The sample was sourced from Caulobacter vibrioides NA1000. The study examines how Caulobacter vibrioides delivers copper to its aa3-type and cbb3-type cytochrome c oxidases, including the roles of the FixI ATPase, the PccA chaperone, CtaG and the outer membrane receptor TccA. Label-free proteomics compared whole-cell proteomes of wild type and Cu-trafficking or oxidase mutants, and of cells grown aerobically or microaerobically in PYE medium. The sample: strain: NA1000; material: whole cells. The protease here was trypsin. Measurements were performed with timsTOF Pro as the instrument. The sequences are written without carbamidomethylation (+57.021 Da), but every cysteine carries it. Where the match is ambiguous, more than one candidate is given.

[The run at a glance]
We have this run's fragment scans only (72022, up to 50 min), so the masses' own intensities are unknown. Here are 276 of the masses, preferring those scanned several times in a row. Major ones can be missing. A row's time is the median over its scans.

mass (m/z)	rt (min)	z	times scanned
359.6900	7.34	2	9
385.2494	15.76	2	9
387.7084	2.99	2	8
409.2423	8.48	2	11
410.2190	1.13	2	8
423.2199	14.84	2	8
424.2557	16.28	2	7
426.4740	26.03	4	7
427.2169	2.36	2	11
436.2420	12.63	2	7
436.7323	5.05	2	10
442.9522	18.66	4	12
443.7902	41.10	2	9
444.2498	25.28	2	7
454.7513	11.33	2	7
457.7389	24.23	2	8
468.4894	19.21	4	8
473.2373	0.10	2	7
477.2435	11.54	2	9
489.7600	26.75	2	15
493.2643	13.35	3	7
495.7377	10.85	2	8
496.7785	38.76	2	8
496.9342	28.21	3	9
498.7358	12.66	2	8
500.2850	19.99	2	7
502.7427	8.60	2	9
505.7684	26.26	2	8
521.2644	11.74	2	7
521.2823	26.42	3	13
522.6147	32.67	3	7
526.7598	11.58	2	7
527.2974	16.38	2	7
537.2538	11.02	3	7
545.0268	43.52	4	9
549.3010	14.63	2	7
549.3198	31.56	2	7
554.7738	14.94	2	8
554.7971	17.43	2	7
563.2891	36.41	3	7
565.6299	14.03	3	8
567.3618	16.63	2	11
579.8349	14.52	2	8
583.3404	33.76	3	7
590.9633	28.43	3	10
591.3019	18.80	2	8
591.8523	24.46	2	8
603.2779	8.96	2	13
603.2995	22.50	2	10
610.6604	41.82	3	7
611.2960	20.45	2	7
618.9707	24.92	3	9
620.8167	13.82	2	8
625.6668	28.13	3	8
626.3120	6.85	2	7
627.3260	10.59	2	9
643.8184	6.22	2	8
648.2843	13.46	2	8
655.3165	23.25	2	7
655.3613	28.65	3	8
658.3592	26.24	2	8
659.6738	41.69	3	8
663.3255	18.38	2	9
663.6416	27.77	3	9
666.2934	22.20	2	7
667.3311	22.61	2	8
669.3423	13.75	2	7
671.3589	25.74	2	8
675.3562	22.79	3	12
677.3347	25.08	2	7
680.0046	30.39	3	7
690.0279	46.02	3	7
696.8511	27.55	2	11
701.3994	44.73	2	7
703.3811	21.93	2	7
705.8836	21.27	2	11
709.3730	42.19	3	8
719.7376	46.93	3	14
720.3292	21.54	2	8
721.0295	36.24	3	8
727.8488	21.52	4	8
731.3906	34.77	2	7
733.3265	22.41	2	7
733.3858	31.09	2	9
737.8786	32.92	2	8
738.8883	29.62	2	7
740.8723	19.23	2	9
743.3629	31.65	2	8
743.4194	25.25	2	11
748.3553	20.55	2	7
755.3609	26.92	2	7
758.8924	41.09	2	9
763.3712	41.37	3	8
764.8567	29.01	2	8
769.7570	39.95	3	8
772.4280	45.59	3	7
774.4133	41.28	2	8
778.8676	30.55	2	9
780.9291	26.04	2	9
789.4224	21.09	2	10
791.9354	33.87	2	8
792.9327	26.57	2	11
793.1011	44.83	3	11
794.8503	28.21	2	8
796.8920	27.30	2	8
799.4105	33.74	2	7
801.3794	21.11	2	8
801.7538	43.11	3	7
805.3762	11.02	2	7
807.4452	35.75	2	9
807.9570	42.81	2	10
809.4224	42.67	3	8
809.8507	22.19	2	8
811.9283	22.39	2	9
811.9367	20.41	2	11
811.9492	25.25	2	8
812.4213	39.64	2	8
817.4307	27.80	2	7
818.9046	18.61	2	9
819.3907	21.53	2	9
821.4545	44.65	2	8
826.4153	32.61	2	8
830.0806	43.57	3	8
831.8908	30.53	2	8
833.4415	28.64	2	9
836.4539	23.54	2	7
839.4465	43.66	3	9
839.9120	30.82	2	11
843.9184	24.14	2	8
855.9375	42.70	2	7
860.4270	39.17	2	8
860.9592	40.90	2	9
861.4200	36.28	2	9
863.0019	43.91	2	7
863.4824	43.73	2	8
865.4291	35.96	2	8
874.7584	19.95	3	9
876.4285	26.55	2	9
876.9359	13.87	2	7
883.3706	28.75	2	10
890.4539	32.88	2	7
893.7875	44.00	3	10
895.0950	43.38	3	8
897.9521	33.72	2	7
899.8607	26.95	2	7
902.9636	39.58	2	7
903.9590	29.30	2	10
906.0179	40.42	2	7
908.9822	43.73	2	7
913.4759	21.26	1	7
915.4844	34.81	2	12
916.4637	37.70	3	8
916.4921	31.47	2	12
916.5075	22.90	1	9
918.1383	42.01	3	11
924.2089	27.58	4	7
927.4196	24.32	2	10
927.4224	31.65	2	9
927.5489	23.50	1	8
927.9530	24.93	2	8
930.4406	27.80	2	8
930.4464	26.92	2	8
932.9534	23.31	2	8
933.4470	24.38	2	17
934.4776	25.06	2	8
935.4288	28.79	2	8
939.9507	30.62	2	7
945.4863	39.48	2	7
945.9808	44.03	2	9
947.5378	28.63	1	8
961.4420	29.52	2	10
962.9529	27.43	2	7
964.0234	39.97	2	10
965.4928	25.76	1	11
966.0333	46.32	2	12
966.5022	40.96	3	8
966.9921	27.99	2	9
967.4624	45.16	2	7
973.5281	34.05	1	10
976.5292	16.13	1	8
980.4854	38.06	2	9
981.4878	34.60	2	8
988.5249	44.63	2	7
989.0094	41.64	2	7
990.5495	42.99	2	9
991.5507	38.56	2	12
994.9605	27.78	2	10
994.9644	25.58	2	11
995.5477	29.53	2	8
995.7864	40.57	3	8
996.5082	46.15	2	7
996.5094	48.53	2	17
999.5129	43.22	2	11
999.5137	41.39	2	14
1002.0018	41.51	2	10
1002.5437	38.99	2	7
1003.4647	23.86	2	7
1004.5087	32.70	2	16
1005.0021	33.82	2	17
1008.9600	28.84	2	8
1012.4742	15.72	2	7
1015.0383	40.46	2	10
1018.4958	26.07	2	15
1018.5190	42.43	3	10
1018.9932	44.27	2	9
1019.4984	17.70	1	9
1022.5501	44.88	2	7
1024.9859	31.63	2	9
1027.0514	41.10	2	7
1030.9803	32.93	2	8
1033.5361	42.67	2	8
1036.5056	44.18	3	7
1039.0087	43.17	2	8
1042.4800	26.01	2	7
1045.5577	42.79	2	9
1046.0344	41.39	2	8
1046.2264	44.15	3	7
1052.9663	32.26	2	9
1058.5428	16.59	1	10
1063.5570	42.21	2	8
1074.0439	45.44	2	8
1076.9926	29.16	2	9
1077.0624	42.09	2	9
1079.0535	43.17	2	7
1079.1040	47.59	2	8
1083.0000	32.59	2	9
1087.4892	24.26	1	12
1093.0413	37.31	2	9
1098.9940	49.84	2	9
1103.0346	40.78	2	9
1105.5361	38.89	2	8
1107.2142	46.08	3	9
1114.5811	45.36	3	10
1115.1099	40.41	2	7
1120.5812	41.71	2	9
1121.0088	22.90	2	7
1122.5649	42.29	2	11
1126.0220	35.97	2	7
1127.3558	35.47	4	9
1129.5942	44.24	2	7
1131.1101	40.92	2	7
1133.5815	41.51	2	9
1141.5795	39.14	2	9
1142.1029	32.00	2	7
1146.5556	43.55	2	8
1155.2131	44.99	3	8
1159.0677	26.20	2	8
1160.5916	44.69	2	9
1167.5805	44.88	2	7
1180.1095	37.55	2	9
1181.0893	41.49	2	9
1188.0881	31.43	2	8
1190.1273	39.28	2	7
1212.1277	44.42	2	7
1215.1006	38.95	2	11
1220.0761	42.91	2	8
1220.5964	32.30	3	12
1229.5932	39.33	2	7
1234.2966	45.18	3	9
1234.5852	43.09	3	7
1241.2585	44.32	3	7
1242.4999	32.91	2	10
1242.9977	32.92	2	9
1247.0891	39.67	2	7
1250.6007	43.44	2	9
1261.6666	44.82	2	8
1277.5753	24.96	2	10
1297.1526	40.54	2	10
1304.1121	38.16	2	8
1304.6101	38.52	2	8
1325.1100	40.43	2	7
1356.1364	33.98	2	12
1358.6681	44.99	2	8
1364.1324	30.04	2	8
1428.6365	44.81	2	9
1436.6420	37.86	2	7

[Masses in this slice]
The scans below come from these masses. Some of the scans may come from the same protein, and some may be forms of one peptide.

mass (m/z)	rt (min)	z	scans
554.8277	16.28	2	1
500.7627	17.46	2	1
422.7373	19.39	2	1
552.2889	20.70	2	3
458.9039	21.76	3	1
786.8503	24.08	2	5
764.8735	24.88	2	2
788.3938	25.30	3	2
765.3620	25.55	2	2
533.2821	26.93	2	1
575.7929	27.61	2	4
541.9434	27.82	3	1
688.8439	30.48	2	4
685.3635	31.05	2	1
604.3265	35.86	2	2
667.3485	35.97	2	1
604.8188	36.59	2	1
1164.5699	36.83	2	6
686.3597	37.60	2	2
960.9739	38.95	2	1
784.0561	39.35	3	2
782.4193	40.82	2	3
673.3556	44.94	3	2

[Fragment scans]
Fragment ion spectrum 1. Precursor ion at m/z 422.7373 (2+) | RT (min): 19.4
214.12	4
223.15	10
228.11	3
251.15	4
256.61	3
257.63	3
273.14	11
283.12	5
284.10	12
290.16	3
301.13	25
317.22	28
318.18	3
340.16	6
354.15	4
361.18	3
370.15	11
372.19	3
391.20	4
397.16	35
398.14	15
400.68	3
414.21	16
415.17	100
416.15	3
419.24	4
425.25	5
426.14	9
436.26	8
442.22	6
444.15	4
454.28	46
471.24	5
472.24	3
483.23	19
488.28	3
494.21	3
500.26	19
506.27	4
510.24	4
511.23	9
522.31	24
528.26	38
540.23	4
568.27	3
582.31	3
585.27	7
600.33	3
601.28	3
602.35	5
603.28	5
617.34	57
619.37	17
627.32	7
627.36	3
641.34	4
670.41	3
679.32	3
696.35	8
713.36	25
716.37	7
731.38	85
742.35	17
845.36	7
Rank 1: INYHIGK
Estimated probability: 50%
Alternatives: LNYHIGK (50%)
Ions assigned (top candidate):
ion	m/z
y3+	317.22
y4+	454.28
y5+	617.34
y6+	731.38
b3+	391.20
b4+	528.26
b5+	641.34
b4-H2O+	510.24
b4-NH3+	511.23
a4+	500.26
internal YHI	414.21
internal NYH	415.17

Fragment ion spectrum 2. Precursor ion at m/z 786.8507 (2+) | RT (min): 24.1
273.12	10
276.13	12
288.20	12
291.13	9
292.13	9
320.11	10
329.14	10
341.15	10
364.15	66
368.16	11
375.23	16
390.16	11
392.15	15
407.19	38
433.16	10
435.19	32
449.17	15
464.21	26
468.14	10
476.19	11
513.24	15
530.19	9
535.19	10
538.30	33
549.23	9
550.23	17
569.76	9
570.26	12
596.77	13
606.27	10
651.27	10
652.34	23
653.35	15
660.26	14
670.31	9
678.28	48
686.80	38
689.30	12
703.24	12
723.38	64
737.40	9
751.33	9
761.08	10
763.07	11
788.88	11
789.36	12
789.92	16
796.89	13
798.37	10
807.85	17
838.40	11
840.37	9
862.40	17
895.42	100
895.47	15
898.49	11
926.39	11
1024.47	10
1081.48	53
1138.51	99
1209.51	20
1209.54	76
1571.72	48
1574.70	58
Rank 1: AEYAGGEGN(deam)ANYSIR
Estimated probability: 99%
Ions assigned:
ion	m/z
y3+	375.23
y4+	538.30
y5+	652.34
y6+	723.38
y7+	838.40
y8+	895.42
y9+	1024.47
y10+	1081.48
y11+	1138.51
y11++	569.76
y12+	1209.54
y13++	686.80
y14++	751.33
b3+	364.15
b4+	435.19
b6+	549.23
b7+	678.28
y12-NH3++	596.77
b7-H2O+	660.26
a4+	407.19
internal YAG	292.13
y11++ isotope	570.26

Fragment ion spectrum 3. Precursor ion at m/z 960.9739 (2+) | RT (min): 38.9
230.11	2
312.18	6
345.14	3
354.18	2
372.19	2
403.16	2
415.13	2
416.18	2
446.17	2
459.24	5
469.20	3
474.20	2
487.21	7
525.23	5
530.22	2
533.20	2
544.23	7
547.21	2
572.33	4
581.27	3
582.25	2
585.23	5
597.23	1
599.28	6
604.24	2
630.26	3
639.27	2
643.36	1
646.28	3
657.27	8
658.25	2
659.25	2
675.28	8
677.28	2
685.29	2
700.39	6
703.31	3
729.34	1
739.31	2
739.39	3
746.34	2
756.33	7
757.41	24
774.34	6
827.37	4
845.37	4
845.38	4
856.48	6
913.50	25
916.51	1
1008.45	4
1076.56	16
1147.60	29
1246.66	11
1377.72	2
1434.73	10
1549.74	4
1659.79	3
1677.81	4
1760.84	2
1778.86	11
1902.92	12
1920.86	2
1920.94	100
Rank 1: AATQDGMVAYGVGGALFHR
Estimated probability: 99%
Ions assigned:
ion	m/z
y2+	312.18
y3+	459.24
y4+	572.33
y5+	643.36
y6+	700.39
y7+	757.41
y8+	856.48
y9+	913.50
y10+	1076.56
y11+	1147.60
y12+	1246.66
y14+	1434.73
y15+	1549.74
y16+	1677.81
y17+	1778.86
b4+	372.19
b5+	487.21
b6+	544.23
b7+	675.28
b8+	774.34
b9+	845.38
b10+	1008.45
y16-H2O+	1659.79
y17-H2O+	1760.84
b4-H2O+	354.18
b5-H2O+	469.20
b7-H2O+	657.27
b7-NH3+	658.25
b8-H2O+	756.33
b9-H2O+	827.37
precursor+	1920.94
internal TQ	230.11
internal TQD	345.14
internal DGMV	403.16
internal ATQD	416.18

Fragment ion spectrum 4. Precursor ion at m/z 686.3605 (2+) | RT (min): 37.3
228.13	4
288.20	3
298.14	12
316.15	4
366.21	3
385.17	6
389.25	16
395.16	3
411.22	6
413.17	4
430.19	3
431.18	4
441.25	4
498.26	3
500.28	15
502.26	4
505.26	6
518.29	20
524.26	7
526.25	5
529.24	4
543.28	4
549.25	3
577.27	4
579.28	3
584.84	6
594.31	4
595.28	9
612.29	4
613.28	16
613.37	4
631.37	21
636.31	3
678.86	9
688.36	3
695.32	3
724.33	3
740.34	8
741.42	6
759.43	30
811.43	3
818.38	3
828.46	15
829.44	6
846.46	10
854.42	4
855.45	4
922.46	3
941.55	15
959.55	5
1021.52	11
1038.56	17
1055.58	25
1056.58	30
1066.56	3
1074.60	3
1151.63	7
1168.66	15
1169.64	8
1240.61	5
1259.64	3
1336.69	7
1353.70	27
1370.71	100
Rank 1: SDLN(-nh3)LSQIETIR
Estimated probability: 75%
Alternatives: none of these (25%)
Ions assigned:
ion	m/z
y3+	389.25
y4+	518.29
y5+	631.37
y6+	759.43
y7+	846.46
y8+	959.55
y9+	1056.58
y10+	1169.64
b3+	316.15
b4+	413.17
b5+	526.25
b6+	613.28
b8+	854.42
y4-H2O+	500.28
y5-H2O+	613.37
y6-H2O+	741.42
y7-H2O+	828.46
y7-NH3+	829.44
y8-H2O+	941.55
y9-H2O+	1038.56
y10-H2O+	1151.63
b3-H2O+	298.14
b4-H2O+	395.16
b6-H2O+	595.28
a4+	385.17
a5+	498.26
internal LN(-nh3)LS	411.22

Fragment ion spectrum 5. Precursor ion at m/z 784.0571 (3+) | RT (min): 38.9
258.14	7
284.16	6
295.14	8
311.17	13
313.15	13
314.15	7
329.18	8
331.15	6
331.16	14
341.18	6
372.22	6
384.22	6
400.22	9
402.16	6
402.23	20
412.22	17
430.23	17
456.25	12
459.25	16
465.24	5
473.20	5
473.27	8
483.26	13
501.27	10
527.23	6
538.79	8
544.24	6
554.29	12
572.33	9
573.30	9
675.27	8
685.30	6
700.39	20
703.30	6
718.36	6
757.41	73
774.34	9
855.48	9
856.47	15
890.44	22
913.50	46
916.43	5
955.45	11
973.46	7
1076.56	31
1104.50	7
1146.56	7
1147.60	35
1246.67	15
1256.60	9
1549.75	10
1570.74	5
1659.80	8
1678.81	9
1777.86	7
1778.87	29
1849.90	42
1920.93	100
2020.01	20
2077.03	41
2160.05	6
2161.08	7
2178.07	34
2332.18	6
Relative to scan 3, this peptide measures about 429.22 Da heavier. The peaks in common include that scan's y6+, y7+, y8+, y9+, y10+, y11+, y12+ and y15+. Shifted by that mass: that scan's b5+ to 916.43 (b10+ here), b6+ to 973.46 (b11+ here), b7+ to 1104.50 (b12+ here).
Rank 1: TATGVAATQDGMVAYGVGGALFHR
Estimated probability: 99%
Ions assigned:
ion	m/z
y3+	459.25
y4+	572.33
y6+	700.39
y7+	757.41
y8+	856.47
y9+	913.50
y10+	1076.56
y10++	538.79
y11+	1147.60
y12+	1246.67
y15+	1549.75
y18+	1849.90
y19+	1920.93
y20+	2020.01
y21+	2077.03
y22+	2178.07
b4+	331.16
b5+	430.23
b6+	501.27
b10+	916.43
b11+	973.46
b12+	1104.50
y16-H2O+	1659.80
y22-H2O+	2160.05
b4-H2O+	313.15
b5-H2O+	412.22
b6-H2O+	483.26
b7-H2O+	554.29
b11-H2O+	955.45
b14-H2O+	1256.60
a5+	402.23
a6+	473.27
internal TGV	258.14
internal ATGV	329.18
internal TQDG	402.16

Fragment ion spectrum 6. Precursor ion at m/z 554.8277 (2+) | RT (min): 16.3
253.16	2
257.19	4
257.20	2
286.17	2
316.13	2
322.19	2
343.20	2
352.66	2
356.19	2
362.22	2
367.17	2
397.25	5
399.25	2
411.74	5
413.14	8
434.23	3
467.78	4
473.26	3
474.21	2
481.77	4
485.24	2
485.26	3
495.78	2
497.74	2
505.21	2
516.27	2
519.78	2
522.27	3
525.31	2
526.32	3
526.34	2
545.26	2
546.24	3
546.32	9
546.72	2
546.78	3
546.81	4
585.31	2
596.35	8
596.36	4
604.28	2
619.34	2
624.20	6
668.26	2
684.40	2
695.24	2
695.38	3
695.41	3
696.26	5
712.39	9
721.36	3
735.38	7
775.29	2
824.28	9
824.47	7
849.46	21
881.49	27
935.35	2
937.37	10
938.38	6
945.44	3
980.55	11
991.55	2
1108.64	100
Rank 1: KVGEVAGAHLK
Estimated probability: 99%
Ions assigned:
ion	m/z
y3+	397.25
y5+	525.31
y6+	596.35
y7+	695.41
y8+	824.47
y9+	881.49
y10+	980.55
b8+	712.39
b9+	849.46
b10++	481.77
b8-NH3+	695.38
b10-NH3++	473.26
a3+	257.20
a8+	684.40
precursor-NH3++	546.32
precursor+	1108.64
internal AHL	322.19

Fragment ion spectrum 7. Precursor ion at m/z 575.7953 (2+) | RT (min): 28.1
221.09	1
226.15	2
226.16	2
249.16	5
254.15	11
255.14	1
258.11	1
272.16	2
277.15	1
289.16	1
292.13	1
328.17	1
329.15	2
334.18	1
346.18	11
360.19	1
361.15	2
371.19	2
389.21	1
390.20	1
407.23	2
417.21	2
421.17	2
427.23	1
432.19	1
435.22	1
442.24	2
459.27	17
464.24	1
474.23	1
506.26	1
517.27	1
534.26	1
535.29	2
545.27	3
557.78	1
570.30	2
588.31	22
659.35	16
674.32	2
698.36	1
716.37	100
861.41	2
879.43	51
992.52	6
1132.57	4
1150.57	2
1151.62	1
Rank 1: GTLYGAELGGGR
Estimated probability: 99%
Ions assigned:
ion	m/z
y3+	289.16
y4+	346.18
y5+	459.27
y6+	588.31
y7+	659.35
y8+	716.37
y9+	879.43
y10+	992.52
b3+	272.16
b4+	435.22
y4-NH3+	329.15
y5-NH3+	442.24
y6-H2O+	570.30
y8-H2O+	698.36
y9-H2O+	861.41
b3-H2O+	254.15
b4-H2O+	417.21
b5-H2O+	474.23
b6-H2O+	545.27
b7-H2O+	674.32
a4+	407.23
internal YG	221.09
internal LY-CO	249.16
internal GAE	258.11
internal LY	277.15
internal YGA	292.13
internal LYG	334.18
internal GAEL	371.19
internal YGAE	421.17

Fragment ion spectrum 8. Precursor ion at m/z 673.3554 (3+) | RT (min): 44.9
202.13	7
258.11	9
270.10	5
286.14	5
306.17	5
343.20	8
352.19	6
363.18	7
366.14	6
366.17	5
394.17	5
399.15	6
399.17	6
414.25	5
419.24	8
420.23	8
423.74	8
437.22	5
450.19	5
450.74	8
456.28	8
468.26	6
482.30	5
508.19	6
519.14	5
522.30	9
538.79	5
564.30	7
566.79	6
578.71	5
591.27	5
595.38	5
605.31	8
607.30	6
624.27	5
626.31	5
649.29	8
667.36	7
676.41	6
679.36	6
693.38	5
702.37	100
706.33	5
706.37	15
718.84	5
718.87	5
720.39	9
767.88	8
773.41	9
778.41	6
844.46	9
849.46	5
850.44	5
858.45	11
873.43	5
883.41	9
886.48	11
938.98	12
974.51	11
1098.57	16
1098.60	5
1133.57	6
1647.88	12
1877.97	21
Rank 1: AADLLVEHAPDLAPWIMR
Estimated probability: 99%
Ions assigned:
ion	m/z
y3+	419.24
y4+	605.31
y5+	702.37
y6+	773.41
y7+	886.48
y9+	1098.57
y13++	767.88
y14+	1647.88
b3+	258.11
b8+	849.46
b11++	566.79
precursor-H2O+++	667.36
internal LAPW	468.26

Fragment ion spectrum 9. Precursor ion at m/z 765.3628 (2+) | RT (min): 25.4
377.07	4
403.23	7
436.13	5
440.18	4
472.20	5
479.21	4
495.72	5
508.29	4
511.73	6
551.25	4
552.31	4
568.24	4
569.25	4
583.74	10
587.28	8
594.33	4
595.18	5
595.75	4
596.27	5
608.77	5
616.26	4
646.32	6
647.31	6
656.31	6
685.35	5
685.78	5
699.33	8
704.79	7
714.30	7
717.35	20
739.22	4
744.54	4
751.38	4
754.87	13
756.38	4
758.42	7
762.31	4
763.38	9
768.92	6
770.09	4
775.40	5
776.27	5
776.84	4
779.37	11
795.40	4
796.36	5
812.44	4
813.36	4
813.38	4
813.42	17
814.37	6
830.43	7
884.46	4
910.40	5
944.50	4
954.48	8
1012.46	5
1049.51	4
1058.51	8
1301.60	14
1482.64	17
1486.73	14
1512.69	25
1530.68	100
Rank 1: LDQN(deam)NNLAQDDLR
Estimated probability: 75%
Alternatives: LDQ(deam)NNNLAQDDLR (15%)
Ions assigned (top candidate):
ion	m/z
y3+	403.23
y5+	646.32
y6+	717.35
y7+	830.43
y8+	944.50
y9+	1058.51
y10++	587.28
y11+	1301.60
b4+	472.20
b7+	813.38
b9+	1012.46
y6-H2O+	699.33
y7-H2O+	812.44
y7-NH3+	813.42
b5-H2O+	568.24
b7-NH3+	796.36

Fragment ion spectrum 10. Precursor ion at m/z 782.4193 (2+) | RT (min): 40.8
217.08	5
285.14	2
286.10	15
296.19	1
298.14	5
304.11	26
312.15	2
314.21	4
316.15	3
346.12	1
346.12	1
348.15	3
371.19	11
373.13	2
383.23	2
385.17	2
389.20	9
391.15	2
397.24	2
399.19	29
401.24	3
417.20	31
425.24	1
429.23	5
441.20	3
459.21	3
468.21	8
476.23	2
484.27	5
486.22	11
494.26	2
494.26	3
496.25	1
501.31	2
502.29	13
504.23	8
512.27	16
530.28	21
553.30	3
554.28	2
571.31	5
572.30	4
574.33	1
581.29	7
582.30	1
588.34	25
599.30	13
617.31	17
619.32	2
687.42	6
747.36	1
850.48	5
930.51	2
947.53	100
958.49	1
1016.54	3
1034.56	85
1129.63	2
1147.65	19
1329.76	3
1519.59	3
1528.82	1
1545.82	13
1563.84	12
Rank 1: TDSLLSPYVSNVIR
Estimated probability: 99%
Ions assigned:
ion	m/z
y4+	501.31
y5+	588.34
y6+	687.42
y7+	850.48
y8+	947.53
y9+	1034.56
y10+	1147.65
y10++	574.33
b2+	217.08
b3+	304.11
b4+	417.20
b5+	530.28
b6+	617.31
y9-H2O+	1016.54
y10-H2O+	1129.63
y12-H2O+	1329.76
b3-H2O+	286.10
b4-H2O+	399.19
b5-H2O+	512.27
b6-H2O+	599.30
b9-H2O+	958.49
a4+	389.20
a5+	502.29
precursor+	1563.84
internal DSL-H2O	298.14
internal SLL	314.21
internal DSL	316.15
internal SPY	348.15
internal SLLS	401.24
internal DSLL	429.23

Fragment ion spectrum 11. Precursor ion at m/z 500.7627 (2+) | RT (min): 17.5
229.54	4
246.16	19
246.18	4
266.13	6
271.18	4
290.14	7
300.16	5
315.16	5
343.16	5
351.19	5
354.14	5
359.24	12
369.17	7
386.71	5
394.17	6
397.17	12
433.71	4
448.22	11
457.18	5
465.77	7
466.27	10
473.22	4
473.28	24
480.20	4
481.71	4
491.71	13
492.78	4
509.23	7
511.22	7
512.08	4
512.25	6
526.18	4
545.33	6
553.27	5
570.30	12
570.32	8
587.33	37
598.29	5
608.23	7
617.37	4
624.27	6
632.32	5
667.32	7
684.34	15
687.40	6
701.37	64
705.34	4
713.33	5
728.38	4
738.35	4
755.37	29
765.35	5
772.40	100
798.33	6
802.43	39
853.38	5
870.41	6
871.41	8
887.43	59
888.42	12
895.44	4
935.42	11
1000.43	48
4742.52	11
Rank 1: LDANNNIAR
Estimated probability: 99%
Ions assigned:
ion	m/z
y2+	246.16
y3+	359.24
y4+	473.28
y5+	587.33
y6+	701.37
y6++	351.19
y7+	772.40
y8+	887.43
b3+	300.16
b7+	755.37
y5-NH3+	570.30
y6-NH3+	684.34
y8-NH3+	870.41
b4-NH3+	397.17
b5-NH3+	511.22
b6-H2O+	624.27
b7-NH3+	738.35

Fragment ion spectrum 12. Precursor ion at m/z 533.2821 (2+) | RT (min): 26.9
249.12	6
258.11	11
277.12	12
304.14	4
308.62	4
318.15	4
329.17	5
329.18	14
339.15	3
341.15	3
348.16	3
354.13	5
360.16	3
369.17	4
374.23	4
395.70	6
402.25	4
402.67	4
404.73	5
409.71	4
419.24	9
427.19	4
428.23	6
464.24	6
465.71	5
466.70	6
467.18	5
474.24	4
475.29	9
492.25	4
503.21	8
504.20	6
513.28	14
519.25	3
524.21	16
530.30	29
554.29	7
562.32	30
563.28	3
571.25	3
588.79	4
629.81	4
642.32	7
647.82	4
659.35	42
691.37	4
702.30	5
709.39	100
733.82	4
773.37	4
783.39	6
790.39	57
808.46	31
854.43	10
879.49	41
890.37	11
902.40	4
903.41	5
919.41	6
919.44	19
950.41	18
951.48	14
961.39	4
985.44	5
Rank 1: GEAVFSTGVAK
Estimated probability: 99%
Ions assigned:
ion	m/z
y4+	374.23
y5+	475.29
y6+	562.32
y7+	709.39
y8+	808.46
y8++	404.73
y9+	879.49
b3+	258.11
b10+	919.44
y7-H2O+	691.37
internal TGVA	329.18

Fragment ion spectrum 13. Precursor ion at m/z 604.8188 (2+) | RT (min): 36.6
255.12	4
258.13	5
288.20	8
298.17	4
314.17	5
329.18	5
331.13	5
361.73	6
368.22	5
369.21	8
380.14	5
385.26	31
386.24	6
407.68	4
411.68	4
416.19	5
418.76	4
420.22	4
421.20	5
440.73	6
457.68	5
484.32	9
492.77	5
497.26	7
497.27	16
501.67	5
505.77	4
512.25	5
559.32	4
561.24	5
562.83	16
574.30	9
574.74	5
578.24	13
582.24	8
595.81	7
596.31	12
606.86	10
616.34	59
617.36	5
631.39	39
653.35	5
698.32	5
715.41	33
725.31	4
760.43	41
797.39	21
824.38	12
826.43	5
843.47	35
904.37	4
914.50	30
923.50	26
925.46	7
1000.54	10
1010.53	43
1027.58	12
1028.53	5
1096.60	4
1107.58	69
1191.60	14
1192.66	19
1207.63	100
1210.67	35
Rank 1: TPSYQ(deam)FVPIR
Estimated probability: 99%
Ions assigned:
ion	m/z
y2+	288.20
y3+	385.26
y4+	484.32
y5+	631.39
y6+	760.43
y7+	923.50
y8+	1010.53
y8++	505.77
y9+	1107.58
b5+	578.24
b6+	725.31
b7+	824.38
y3-NH3+	368.22
y8-NH3++	497.26
precursor-H2O++	595.81
precursor-NH3++	596.31
internal SYQ(deam)	380.14

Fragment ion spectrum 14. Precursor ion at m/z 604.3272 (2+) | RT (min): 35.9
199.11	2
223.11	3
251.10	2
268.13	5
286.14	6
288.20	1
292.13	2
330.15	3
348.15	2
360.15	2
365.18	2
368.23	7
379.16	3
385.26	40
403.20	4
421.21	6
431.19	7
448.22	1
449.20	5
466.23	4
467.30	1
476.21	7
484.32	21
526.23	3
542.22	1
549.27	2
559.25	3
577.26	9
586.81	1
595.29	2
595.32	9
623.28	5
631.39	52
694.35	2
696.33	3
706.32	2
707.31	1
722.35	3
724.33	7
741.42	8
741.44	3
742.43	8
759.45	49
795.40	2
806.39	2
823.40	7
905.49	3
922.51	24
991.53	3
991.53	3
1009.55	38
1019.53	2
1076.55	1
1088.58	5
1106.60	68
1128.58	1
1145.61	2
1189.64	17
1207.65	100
Relative to scan 13, this peptide measures about 0.98 Da lighter. Recurring here: that scan's y2+, y3+, y4+ and y5+. Moved by the same mass: that scan's b5+ to 577.26, b6+ to 724.33, b7+ to 823.40, y6+ to 759.45, y7+ to 922.51.
Rank 1: TPSYQFVPIR
Estimated probability: 99%
Ions assigned:
ion	m/z
y2+	288.20
y3+	385.26
y4+	484.32
y5+	631.39
y6+	759.45
y7+	922.51
y8+	1009.55
y9+	1106.60
b2+	199.11
b3+	286.14
b4+	449.20
b5+	577.26
b6+	724.33
b7+	823.40
y3-NH3+	368.23
y4-NH3+	467.30
y6-NH3+	742.43
y7-NH3+	905.49
y8-H2O+	991.53
y9-H2O+	1088.58
b3-H2O+	268.13
b4-H2O+	431.19
b5-H2O+	559.25
b6-H2O+	706.32
b6-NH3+	707.31
a4+	421.21
a5+	549.27
a6+	696.33
a7+	795.40
precursor-H2O++	595.32
precursor+	1207.65
internal SY-CO	223.11
internal SY	251.10
internal YQ	292.13
internal PSY-H2O	330.15
internal PSY	348.15
internal SYQ	379.16
internal PSYQ	476.21
internal SYQF	526.23
internal PSYQF	623.28
internal PSYQFV	722.35

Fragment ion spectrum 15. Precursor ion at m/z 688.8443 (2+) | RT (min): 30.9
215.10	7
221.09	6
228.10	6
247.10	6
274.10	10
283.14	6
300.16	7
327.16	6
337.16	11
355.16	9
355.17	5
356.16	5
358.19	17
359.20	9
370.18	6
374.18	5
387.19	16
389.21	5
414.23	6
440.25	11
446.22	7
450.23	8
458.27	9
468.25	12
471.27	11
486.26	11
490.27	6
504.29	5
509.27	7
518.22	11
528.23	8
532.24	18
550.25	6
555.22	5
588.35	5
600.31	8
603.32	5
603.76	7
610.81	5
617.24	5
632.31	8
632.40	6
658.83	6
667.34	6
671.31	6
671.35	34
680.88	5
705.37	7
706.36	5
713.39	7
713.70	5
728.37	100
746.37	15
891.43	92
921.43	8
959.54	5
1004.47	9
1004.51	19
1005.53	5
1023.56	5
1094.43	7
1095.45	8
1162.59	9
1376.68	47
Rank 1: VDGTLYGAELGGS(-h2o)R
Estimated probability: 85%
Alternatives: none of these (15%)
Ions assigned:
ion	m/z
y4+	358.19
y5+	471.27
y6+	600.31
y7+	671.35
y8+	728.37
y9+	891.43
y9++	446.22
y10+	1004.51
y12+	1162.59
b2+	215.10
b5+	486.26
b4-H2O+	355.16
b5-H2O+	468.25
precursor+	1376.68
internal YG	221.09
internal DGT	274.10
internal ELG	300.16
internal DGTL	387.19

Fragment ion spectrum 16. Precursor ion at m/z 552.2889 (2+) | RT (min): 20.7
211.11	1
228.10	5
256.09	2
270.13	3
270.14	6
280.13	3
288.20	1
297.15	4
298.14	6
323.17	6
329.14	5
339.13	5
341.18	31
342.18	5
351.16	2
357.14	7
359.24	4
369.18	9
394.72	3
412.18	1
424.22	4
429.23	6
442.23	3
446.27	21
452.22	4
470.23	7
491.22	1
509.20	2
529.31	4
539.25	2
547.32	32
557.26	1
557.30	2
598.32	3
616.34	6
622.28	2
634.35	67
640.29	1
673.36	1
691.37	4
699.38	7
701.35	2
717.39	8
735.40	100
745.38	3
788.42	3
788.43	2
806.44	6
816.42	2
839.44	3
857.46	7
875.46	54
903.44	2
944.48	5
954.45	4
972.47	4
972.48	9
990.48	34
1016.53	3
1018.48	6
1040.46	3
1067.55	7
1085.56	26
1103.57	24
Rank 1: LDS(-h2o)ATSTSALR
Estimated probability: 90%
Ions assigned:
ion	m/z
y2+	288.20
y3+	359.24
y4+	446.27
y5+	547.32
y6+	634.35
y7+	735.40
y8+	806.44
y9+	875.46
y10+	990.48
b3+	298.14
b4+	369.18
b5+	470.23
b6+	557.26
y5-H2O+	529.31
y6-H2O+	616.34
y7-H2O+	717.39
y8-H2O+	788.43
y8-H2O++	394.72
y9-H2O++	429.23
y10-H2O+	972.47
b2-H2O+	211.11
b3-H2O+	280.13
b4-H2O+	351.16
b5-H2O+	452.22
b6-H2O+	539.25
b7-H2O+	640.29
a3+	270.14
a4+	341.18
a5+	442.23
precursor+	1103.57
internal DS(-h2o)A	256.09
internal S(-h2o)ATS	329.14
internal DS(-h2o)AT	357.14

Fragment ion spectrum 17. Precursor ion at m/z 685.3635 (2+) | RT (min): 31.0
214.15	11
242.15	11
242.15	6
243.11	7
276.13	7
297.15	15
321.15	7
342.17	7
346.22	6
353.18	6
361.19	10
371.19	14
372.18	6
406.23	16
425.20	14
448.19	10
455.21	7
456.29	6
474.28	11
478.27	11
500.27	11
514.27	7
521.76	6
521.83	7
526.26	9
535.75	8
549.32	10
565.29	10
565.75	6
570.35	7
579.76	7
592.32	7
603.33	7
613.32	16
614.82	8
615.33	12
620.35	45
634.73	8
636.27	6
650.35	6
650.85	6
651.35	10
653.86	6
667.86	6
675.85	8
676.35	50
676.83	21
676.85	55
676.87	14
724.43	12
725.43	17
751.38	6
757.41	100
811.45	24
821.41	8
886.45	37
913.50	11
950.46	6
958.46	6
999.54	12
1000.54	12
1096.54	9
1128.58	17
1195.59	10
Rank 1: AAVELEHAAGFVR
Estimated probability: 99%
Ions assigned:
ion	m/z
y4+	478.27
y5+	549.32
y6+	620.35
y7+	757.41
y8+	886.45
y9+	999.54
y9++	500.27
y10+	1128.58
b3+	242.15
b4+	371.19
b6+	613.32
b8+	821.41
b11+	1096.54
b12+	1195.59
y6-NH3+	603.33
b4-H2O+	353.18
a3+	214.15
precursor-H2O++	676.35
precursor-NH3++	676.85
internal AGF	276.13
y9+ isotope	1000.54

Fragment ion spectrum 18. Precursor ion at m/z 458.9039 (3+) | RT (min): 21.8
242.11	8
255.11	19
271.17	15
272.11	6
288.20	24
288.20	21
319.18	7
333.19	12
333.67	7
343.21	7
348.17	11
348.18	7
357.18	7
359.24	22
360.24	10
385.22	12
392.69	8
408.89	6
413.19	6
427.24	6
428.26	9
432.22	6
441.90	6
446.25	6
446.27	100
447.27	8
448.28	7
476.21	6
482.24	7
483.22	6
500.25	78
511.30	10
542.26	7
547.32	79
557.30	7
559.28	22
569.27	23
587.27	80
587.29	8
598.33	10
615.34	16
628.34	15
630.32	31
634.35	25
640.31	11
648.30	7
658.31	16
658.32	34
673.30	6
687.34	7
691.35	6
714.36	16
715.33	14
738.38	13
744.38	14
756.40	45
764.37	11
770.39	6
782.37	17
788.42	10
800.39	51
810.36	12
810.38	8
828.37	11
Against scan 16, this peptide measures about 271.13 Da heavier. Recurring here: scan 16's y2+, y3+, y4+, y5+ and y6+.
Rank 1: DRLDSAT(-h2o)STSALR
Estimated probability: 80%
Alternatives: DRLDSATS(-h2o)TSALR (5%)
Ions assigned (top candidate):
ion	m/z
y2+	288.20
y3+	359.24
y4+	446.27
y5+	547.32
y6+	634.35
y8+	788.42
b3+	385.22
b4+	500.25
b5+	587.27
b6+	658.31
y2-NH3+	271.17
y4-H2O+	428.26
b2-NH3+	255.11
b4-H2O+	482.24
b4-NH3+	483.22
b5-H2O+	569.27
b6-H2O+	640.31
b8-H2O+	810.38
a5+	559.28

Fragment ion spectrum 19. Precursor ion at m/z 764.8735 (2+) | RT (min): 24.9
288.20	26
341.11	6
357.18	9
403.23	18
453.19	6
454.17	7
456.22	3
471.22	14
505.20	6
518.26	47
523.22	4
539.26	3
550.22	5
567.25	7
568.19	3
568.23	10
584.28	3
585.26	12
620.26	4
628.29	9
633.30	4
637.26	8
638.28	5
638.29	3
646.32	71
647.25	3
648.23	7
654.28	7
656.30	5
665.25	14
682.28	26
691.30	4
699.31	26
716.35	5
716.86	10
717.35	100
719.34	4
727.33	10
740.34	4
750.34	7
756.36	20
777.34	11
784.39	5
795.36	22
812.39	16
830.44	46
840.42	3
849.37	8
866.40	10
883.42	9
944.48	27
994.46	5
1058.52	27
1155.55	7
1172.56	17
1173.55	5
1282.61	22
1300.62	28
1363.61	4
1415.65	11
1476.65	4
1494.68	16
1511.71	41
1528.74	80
Rank 1: LDQNNNLAQDDLR
Estimated probability: 99%
Ions assigned:
ion	m/z
y2+	288.20
y3+	403.23
y4+	518.26
y5+	646.32
y6+	717.35
y7+	830.44
y8+	944.48
y9+	1058.52
y10+	1172.56
y11+	1300.62
y12+	1415.65
b3+	357.18
b4+	471.22
b5+	585.26
b6+	699.31
b7+	812.39
b8+	883.42
y10-NH3+	1155.55
y11-H2O+	1282.61
b5-H2O+	567.25
b5-NH3+	568.23
b6-NH3+	682.28
b7-NH3+	795.36
b8-NH3+	866.40
b9-NH3+	994.46
precursor-NH3++	756.36
precursor+	1528.74
internal NNNL	456.22

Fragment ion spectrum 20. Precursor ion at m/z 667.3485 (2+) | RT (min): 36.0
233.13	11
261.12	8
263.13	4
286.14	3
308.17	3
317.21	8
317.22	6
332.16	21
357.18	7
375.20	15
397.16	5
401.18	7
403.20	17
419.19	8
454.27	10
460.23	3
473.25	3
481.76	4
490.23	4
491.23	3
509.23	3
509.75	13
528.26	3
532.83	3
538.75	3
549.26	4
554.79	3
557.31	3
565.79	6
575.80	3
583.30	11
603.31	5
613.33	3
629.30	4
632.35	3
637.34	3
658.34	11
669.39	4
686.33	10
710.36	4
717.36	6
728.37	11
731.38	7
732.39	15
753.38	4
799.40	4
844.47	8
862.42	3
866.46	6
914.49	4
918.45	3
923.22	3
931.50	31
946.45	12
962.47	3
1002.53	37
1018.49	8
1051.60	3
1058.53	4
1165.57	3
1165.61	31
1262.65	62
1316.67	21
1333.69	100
Rank 1: APYASINYHIGK
Estimated probability: 50%
Alternatives: APYASLNYHIGK (50%)
Ions assigned (top candidate):
ion	m/z
y3+	317.21
y4+	454.27
y6+	731.38
y7+	844.47
y8+	931.50
y9+	1002.53
y10+	1165.61
y10++	583.30
y11+	1262.65
b3+	332.16
b4+	403.20
b5+	490.23
b6+	603.31
b7+	717.36
b9++	509.23
b10++	565.79
y8-NH3+	914.49
b8-H2O+	862.42
a4+	375.20
precursor-H2O++	658.34
precursor+	1333.69
internal PY-CO	233.13
internal PY	261.12
internal HIG	308.17
internal PYAS	419.19

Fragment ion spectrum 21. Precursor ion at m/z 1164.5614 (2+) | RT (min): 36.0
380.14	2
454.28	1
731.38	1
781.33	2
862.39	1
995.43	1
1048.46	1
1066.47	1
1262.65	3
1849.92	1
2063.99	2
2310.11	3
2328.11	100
Rank 1: TYDVTNSVDAPYASINYHIGK
Estimated probability: 90%
Ions assigned:
ion	m/z
y4+	454.28
y6+	731.38
y11+	1262.65
y17+	1849.92
y19+	2063.99
b3+	380.14
b7+	781.33
b9+	995.43
b10+	1066.47
b8-H2O+	862.39
b10-H2O+	1048.46
precursor+	2328.11

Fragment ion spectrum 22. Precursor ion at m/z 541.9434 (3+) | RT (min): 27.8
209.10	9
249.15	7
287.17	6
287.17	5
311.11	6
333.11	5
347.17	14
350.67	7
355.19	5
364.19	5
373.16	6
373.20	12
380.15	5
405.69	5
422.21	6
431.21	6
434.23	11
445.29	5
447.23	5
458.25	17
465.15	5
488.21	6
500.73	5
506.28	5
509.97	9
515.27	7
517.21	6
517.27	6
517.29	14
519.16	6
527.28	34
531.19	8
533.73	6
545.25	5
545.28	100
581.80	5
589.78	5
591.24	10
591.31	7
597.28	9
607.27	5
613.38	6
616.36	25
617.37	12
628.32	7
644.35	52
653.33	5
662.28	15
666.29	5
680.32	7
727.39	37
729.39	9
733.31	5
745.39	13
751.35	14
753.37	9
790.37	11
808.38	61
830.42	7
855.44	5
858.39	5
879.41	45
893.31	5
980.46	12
Rank 1: RGPFSVTAGAT(-h2o)YTDAK
Estimated probability: 80%
Alternatives: none of these (20%)
Ions assigned:
ion	m/z
y4+	434.23
y5+	597.28
y6+	680.32
y7+	751.35
y8+	808.38
y9+	879.41
y10+	980.46
b4+	458.25
b5+	545.28
b6+	644.35
b7+	745.39
b7++	373.20
y4-NH3++	209.10
y8-H2O+	790.37
y9-H2O++	431.21
b5-H2O+	527.28
b7-H2O+	727.39
b7-H2O++	364.19
b9-H2O+	855.44
a6+	616.36

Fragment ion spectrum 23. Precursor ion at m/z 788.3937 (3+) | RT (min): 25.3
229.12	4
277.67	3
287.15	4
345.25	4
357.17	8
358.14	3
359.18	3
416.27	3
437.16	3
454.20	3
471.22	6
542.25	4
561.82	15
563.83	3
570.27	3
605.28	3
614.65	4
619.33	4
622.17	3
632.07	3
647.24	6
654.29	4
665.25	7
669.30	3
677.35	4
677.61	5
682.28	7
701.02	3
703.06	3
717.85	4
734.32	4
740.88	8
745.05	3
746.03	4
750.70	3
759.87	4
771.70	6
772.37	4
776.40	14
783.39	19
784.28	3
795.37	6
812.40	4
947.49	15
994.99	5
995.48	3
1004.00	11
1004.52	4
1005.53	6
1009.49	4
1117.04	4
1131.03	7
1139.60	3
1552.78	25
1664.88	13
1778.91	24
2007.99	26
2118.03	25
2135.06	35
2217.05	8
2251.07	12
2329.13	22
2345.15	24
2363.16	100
Against scan 19, this peptide measures about 834.43 Da heavier. The peaks in common include that scan's b3+, b4+ and b7+. Shifted by that mass: that scan's y7+ to 1664.88 (y15+ here), y8+ to 1778.91 (y16+ here), y11+ to 2135.06 (y19+ here).
Rank 1: LDQNNNLAQDDLRDGQHAVVK
Estimated probability: 99%
Ions assigned:
ion	m/z
y3+	345.25
y10++	561.82
y11++	619.33
y13++	740.88
y14++	776.40
y15+	1664.88
y16+	1778.91
y18++	1004.00
y19+	2135.06
y20+++	750.70
b2+	229.12
b3+	357.17
b4+	471.22
b7+	812.40
b19+	2118.03
b20+	2217.05
y18-H2O++	994.99
y18-NH3++	995.48
y20-NH3++	1117.04
b4-NH3+	454.20
b6-NH3+	682.28
b7-NH3+	795.37
precursor+	2363.16

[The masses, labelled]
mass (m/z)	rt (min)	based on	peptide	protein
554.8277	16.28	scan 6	KVGEVAGAHLK	NAD-dependent benzaldehyde dehydrogenase II (A0A0H3C9W2)
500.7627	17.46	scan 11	LDANNNIAR	TonB-dependent receptor (A0A0H3CB68)
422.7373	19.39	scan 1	INYHIGK (I or L uncertain)	TonB-dependent receptor (A0A0H3CB68)
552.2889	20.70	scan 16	LDS(-h2o)ATSTSALR	TonB-dependent receptor (A0A0H3CB68)
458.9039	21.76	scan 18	DRLDSAT(-h2o)STSALR (site uncertain)	TonB-dependent receptor (A0A0H3CB68)
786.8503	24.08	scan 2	AEYAGGEGN(deam)ANYSIR	TonB-dependent receptor (A0A0H3CB68)
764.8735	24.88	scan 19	LDQNNNLAQDDLR	a variant or close relative of TonB-dependent receptor (A0A0H3CB68)
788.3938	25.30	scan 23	LDQNNNLAQDDLRDGQHAVVK	a variant or close relative of TonB-dependent receptor (A0A0H3CB68)
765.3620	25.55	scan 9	LDQN(deam)NNLAQDDLR (site uncertain)	a variant or close relative of TonB-dependent receptor (A0A0H3CB68)
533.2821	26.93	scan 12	GEAVFSTGVAK	TonB-dependent receptor (A0A0H3CB68)
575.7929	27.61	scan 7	GTLYGAELGGGR	a variant or close relative of TonB-dependent receptor (A0A0H3CB68)
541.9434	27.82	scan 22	RGPFSVTAGAT(-h2o)YTDAK (uncertain)	a variant or close relative of TonB-dependent receptor (A0A0H3CB68), if the peptide is right
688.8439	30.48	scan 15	VDGTLYGAELGGS(-h2o)R	TonB-dependent receptor (A0A0H3CB68)
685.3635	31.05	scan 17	AAVELEHAAGFVR	NAD-dependent benzaldehyde dehydrogenase II (A0A0H3C9W2)
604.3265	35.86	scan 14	TPSYQFVPIR	TonB-dependent receptor (A0A0H3CB68)
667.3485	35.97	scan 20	APYASINYHIGK (I or L uncertain)	TonB-dependent receptor (A0A0H3CB68)
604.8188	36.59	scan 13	TPSYQ(deam)FVPIR	TonB-dependent receptor (A0A0H3CB68)
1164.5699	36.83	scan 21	TYDVTNSVDAPYASINYHIGK	TonB-dependent receptor (A0A0H3CB68)
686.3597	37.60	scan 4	SDLN(-nh3)LSQIETIR (uncertain)	TonB-dependent receptor (A0A0H3CB68), if the peptide is right
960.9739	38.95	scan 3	AATQDGMVAYGVGGALFHR	TonB-dependent receptor (A0A0H3CB68)
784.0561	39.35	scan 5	TATGVAATQDGMVAYGVGGALFHR	TonB-dependent receptor (A0A0H3CB68)
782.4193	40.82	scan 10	TDSLLSPYVSNVIR	a variant or close relative of TonB-dependent receptor (A0A0H3CB68)
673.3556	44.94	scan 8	AADLLVEHAPDLAPWIMR	NAD-dependent benzaldehyde dehydrogenase II (A0A0H3C9W2)

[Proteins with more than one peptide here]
- Scans 1, 2, 3, 5, 7, 9, 10, 11, 12, 13, 14, 15, 16, 18, 19, 20, 21 and 23: 16 peptides of TonB-dependent receptor (CCNA_03248, A0A0H3CB68) or of its close relatives. Scans 4 and 22 may belong here too.
- Scans 6, 8 and 17: 3 peptides of NAD-dependent benzaldehyde dehydrogenase II (CCNA_02480, A0A0H3C9W2). These scans cover residues 79-96, 105-117 and 239-249 of its 487 residues.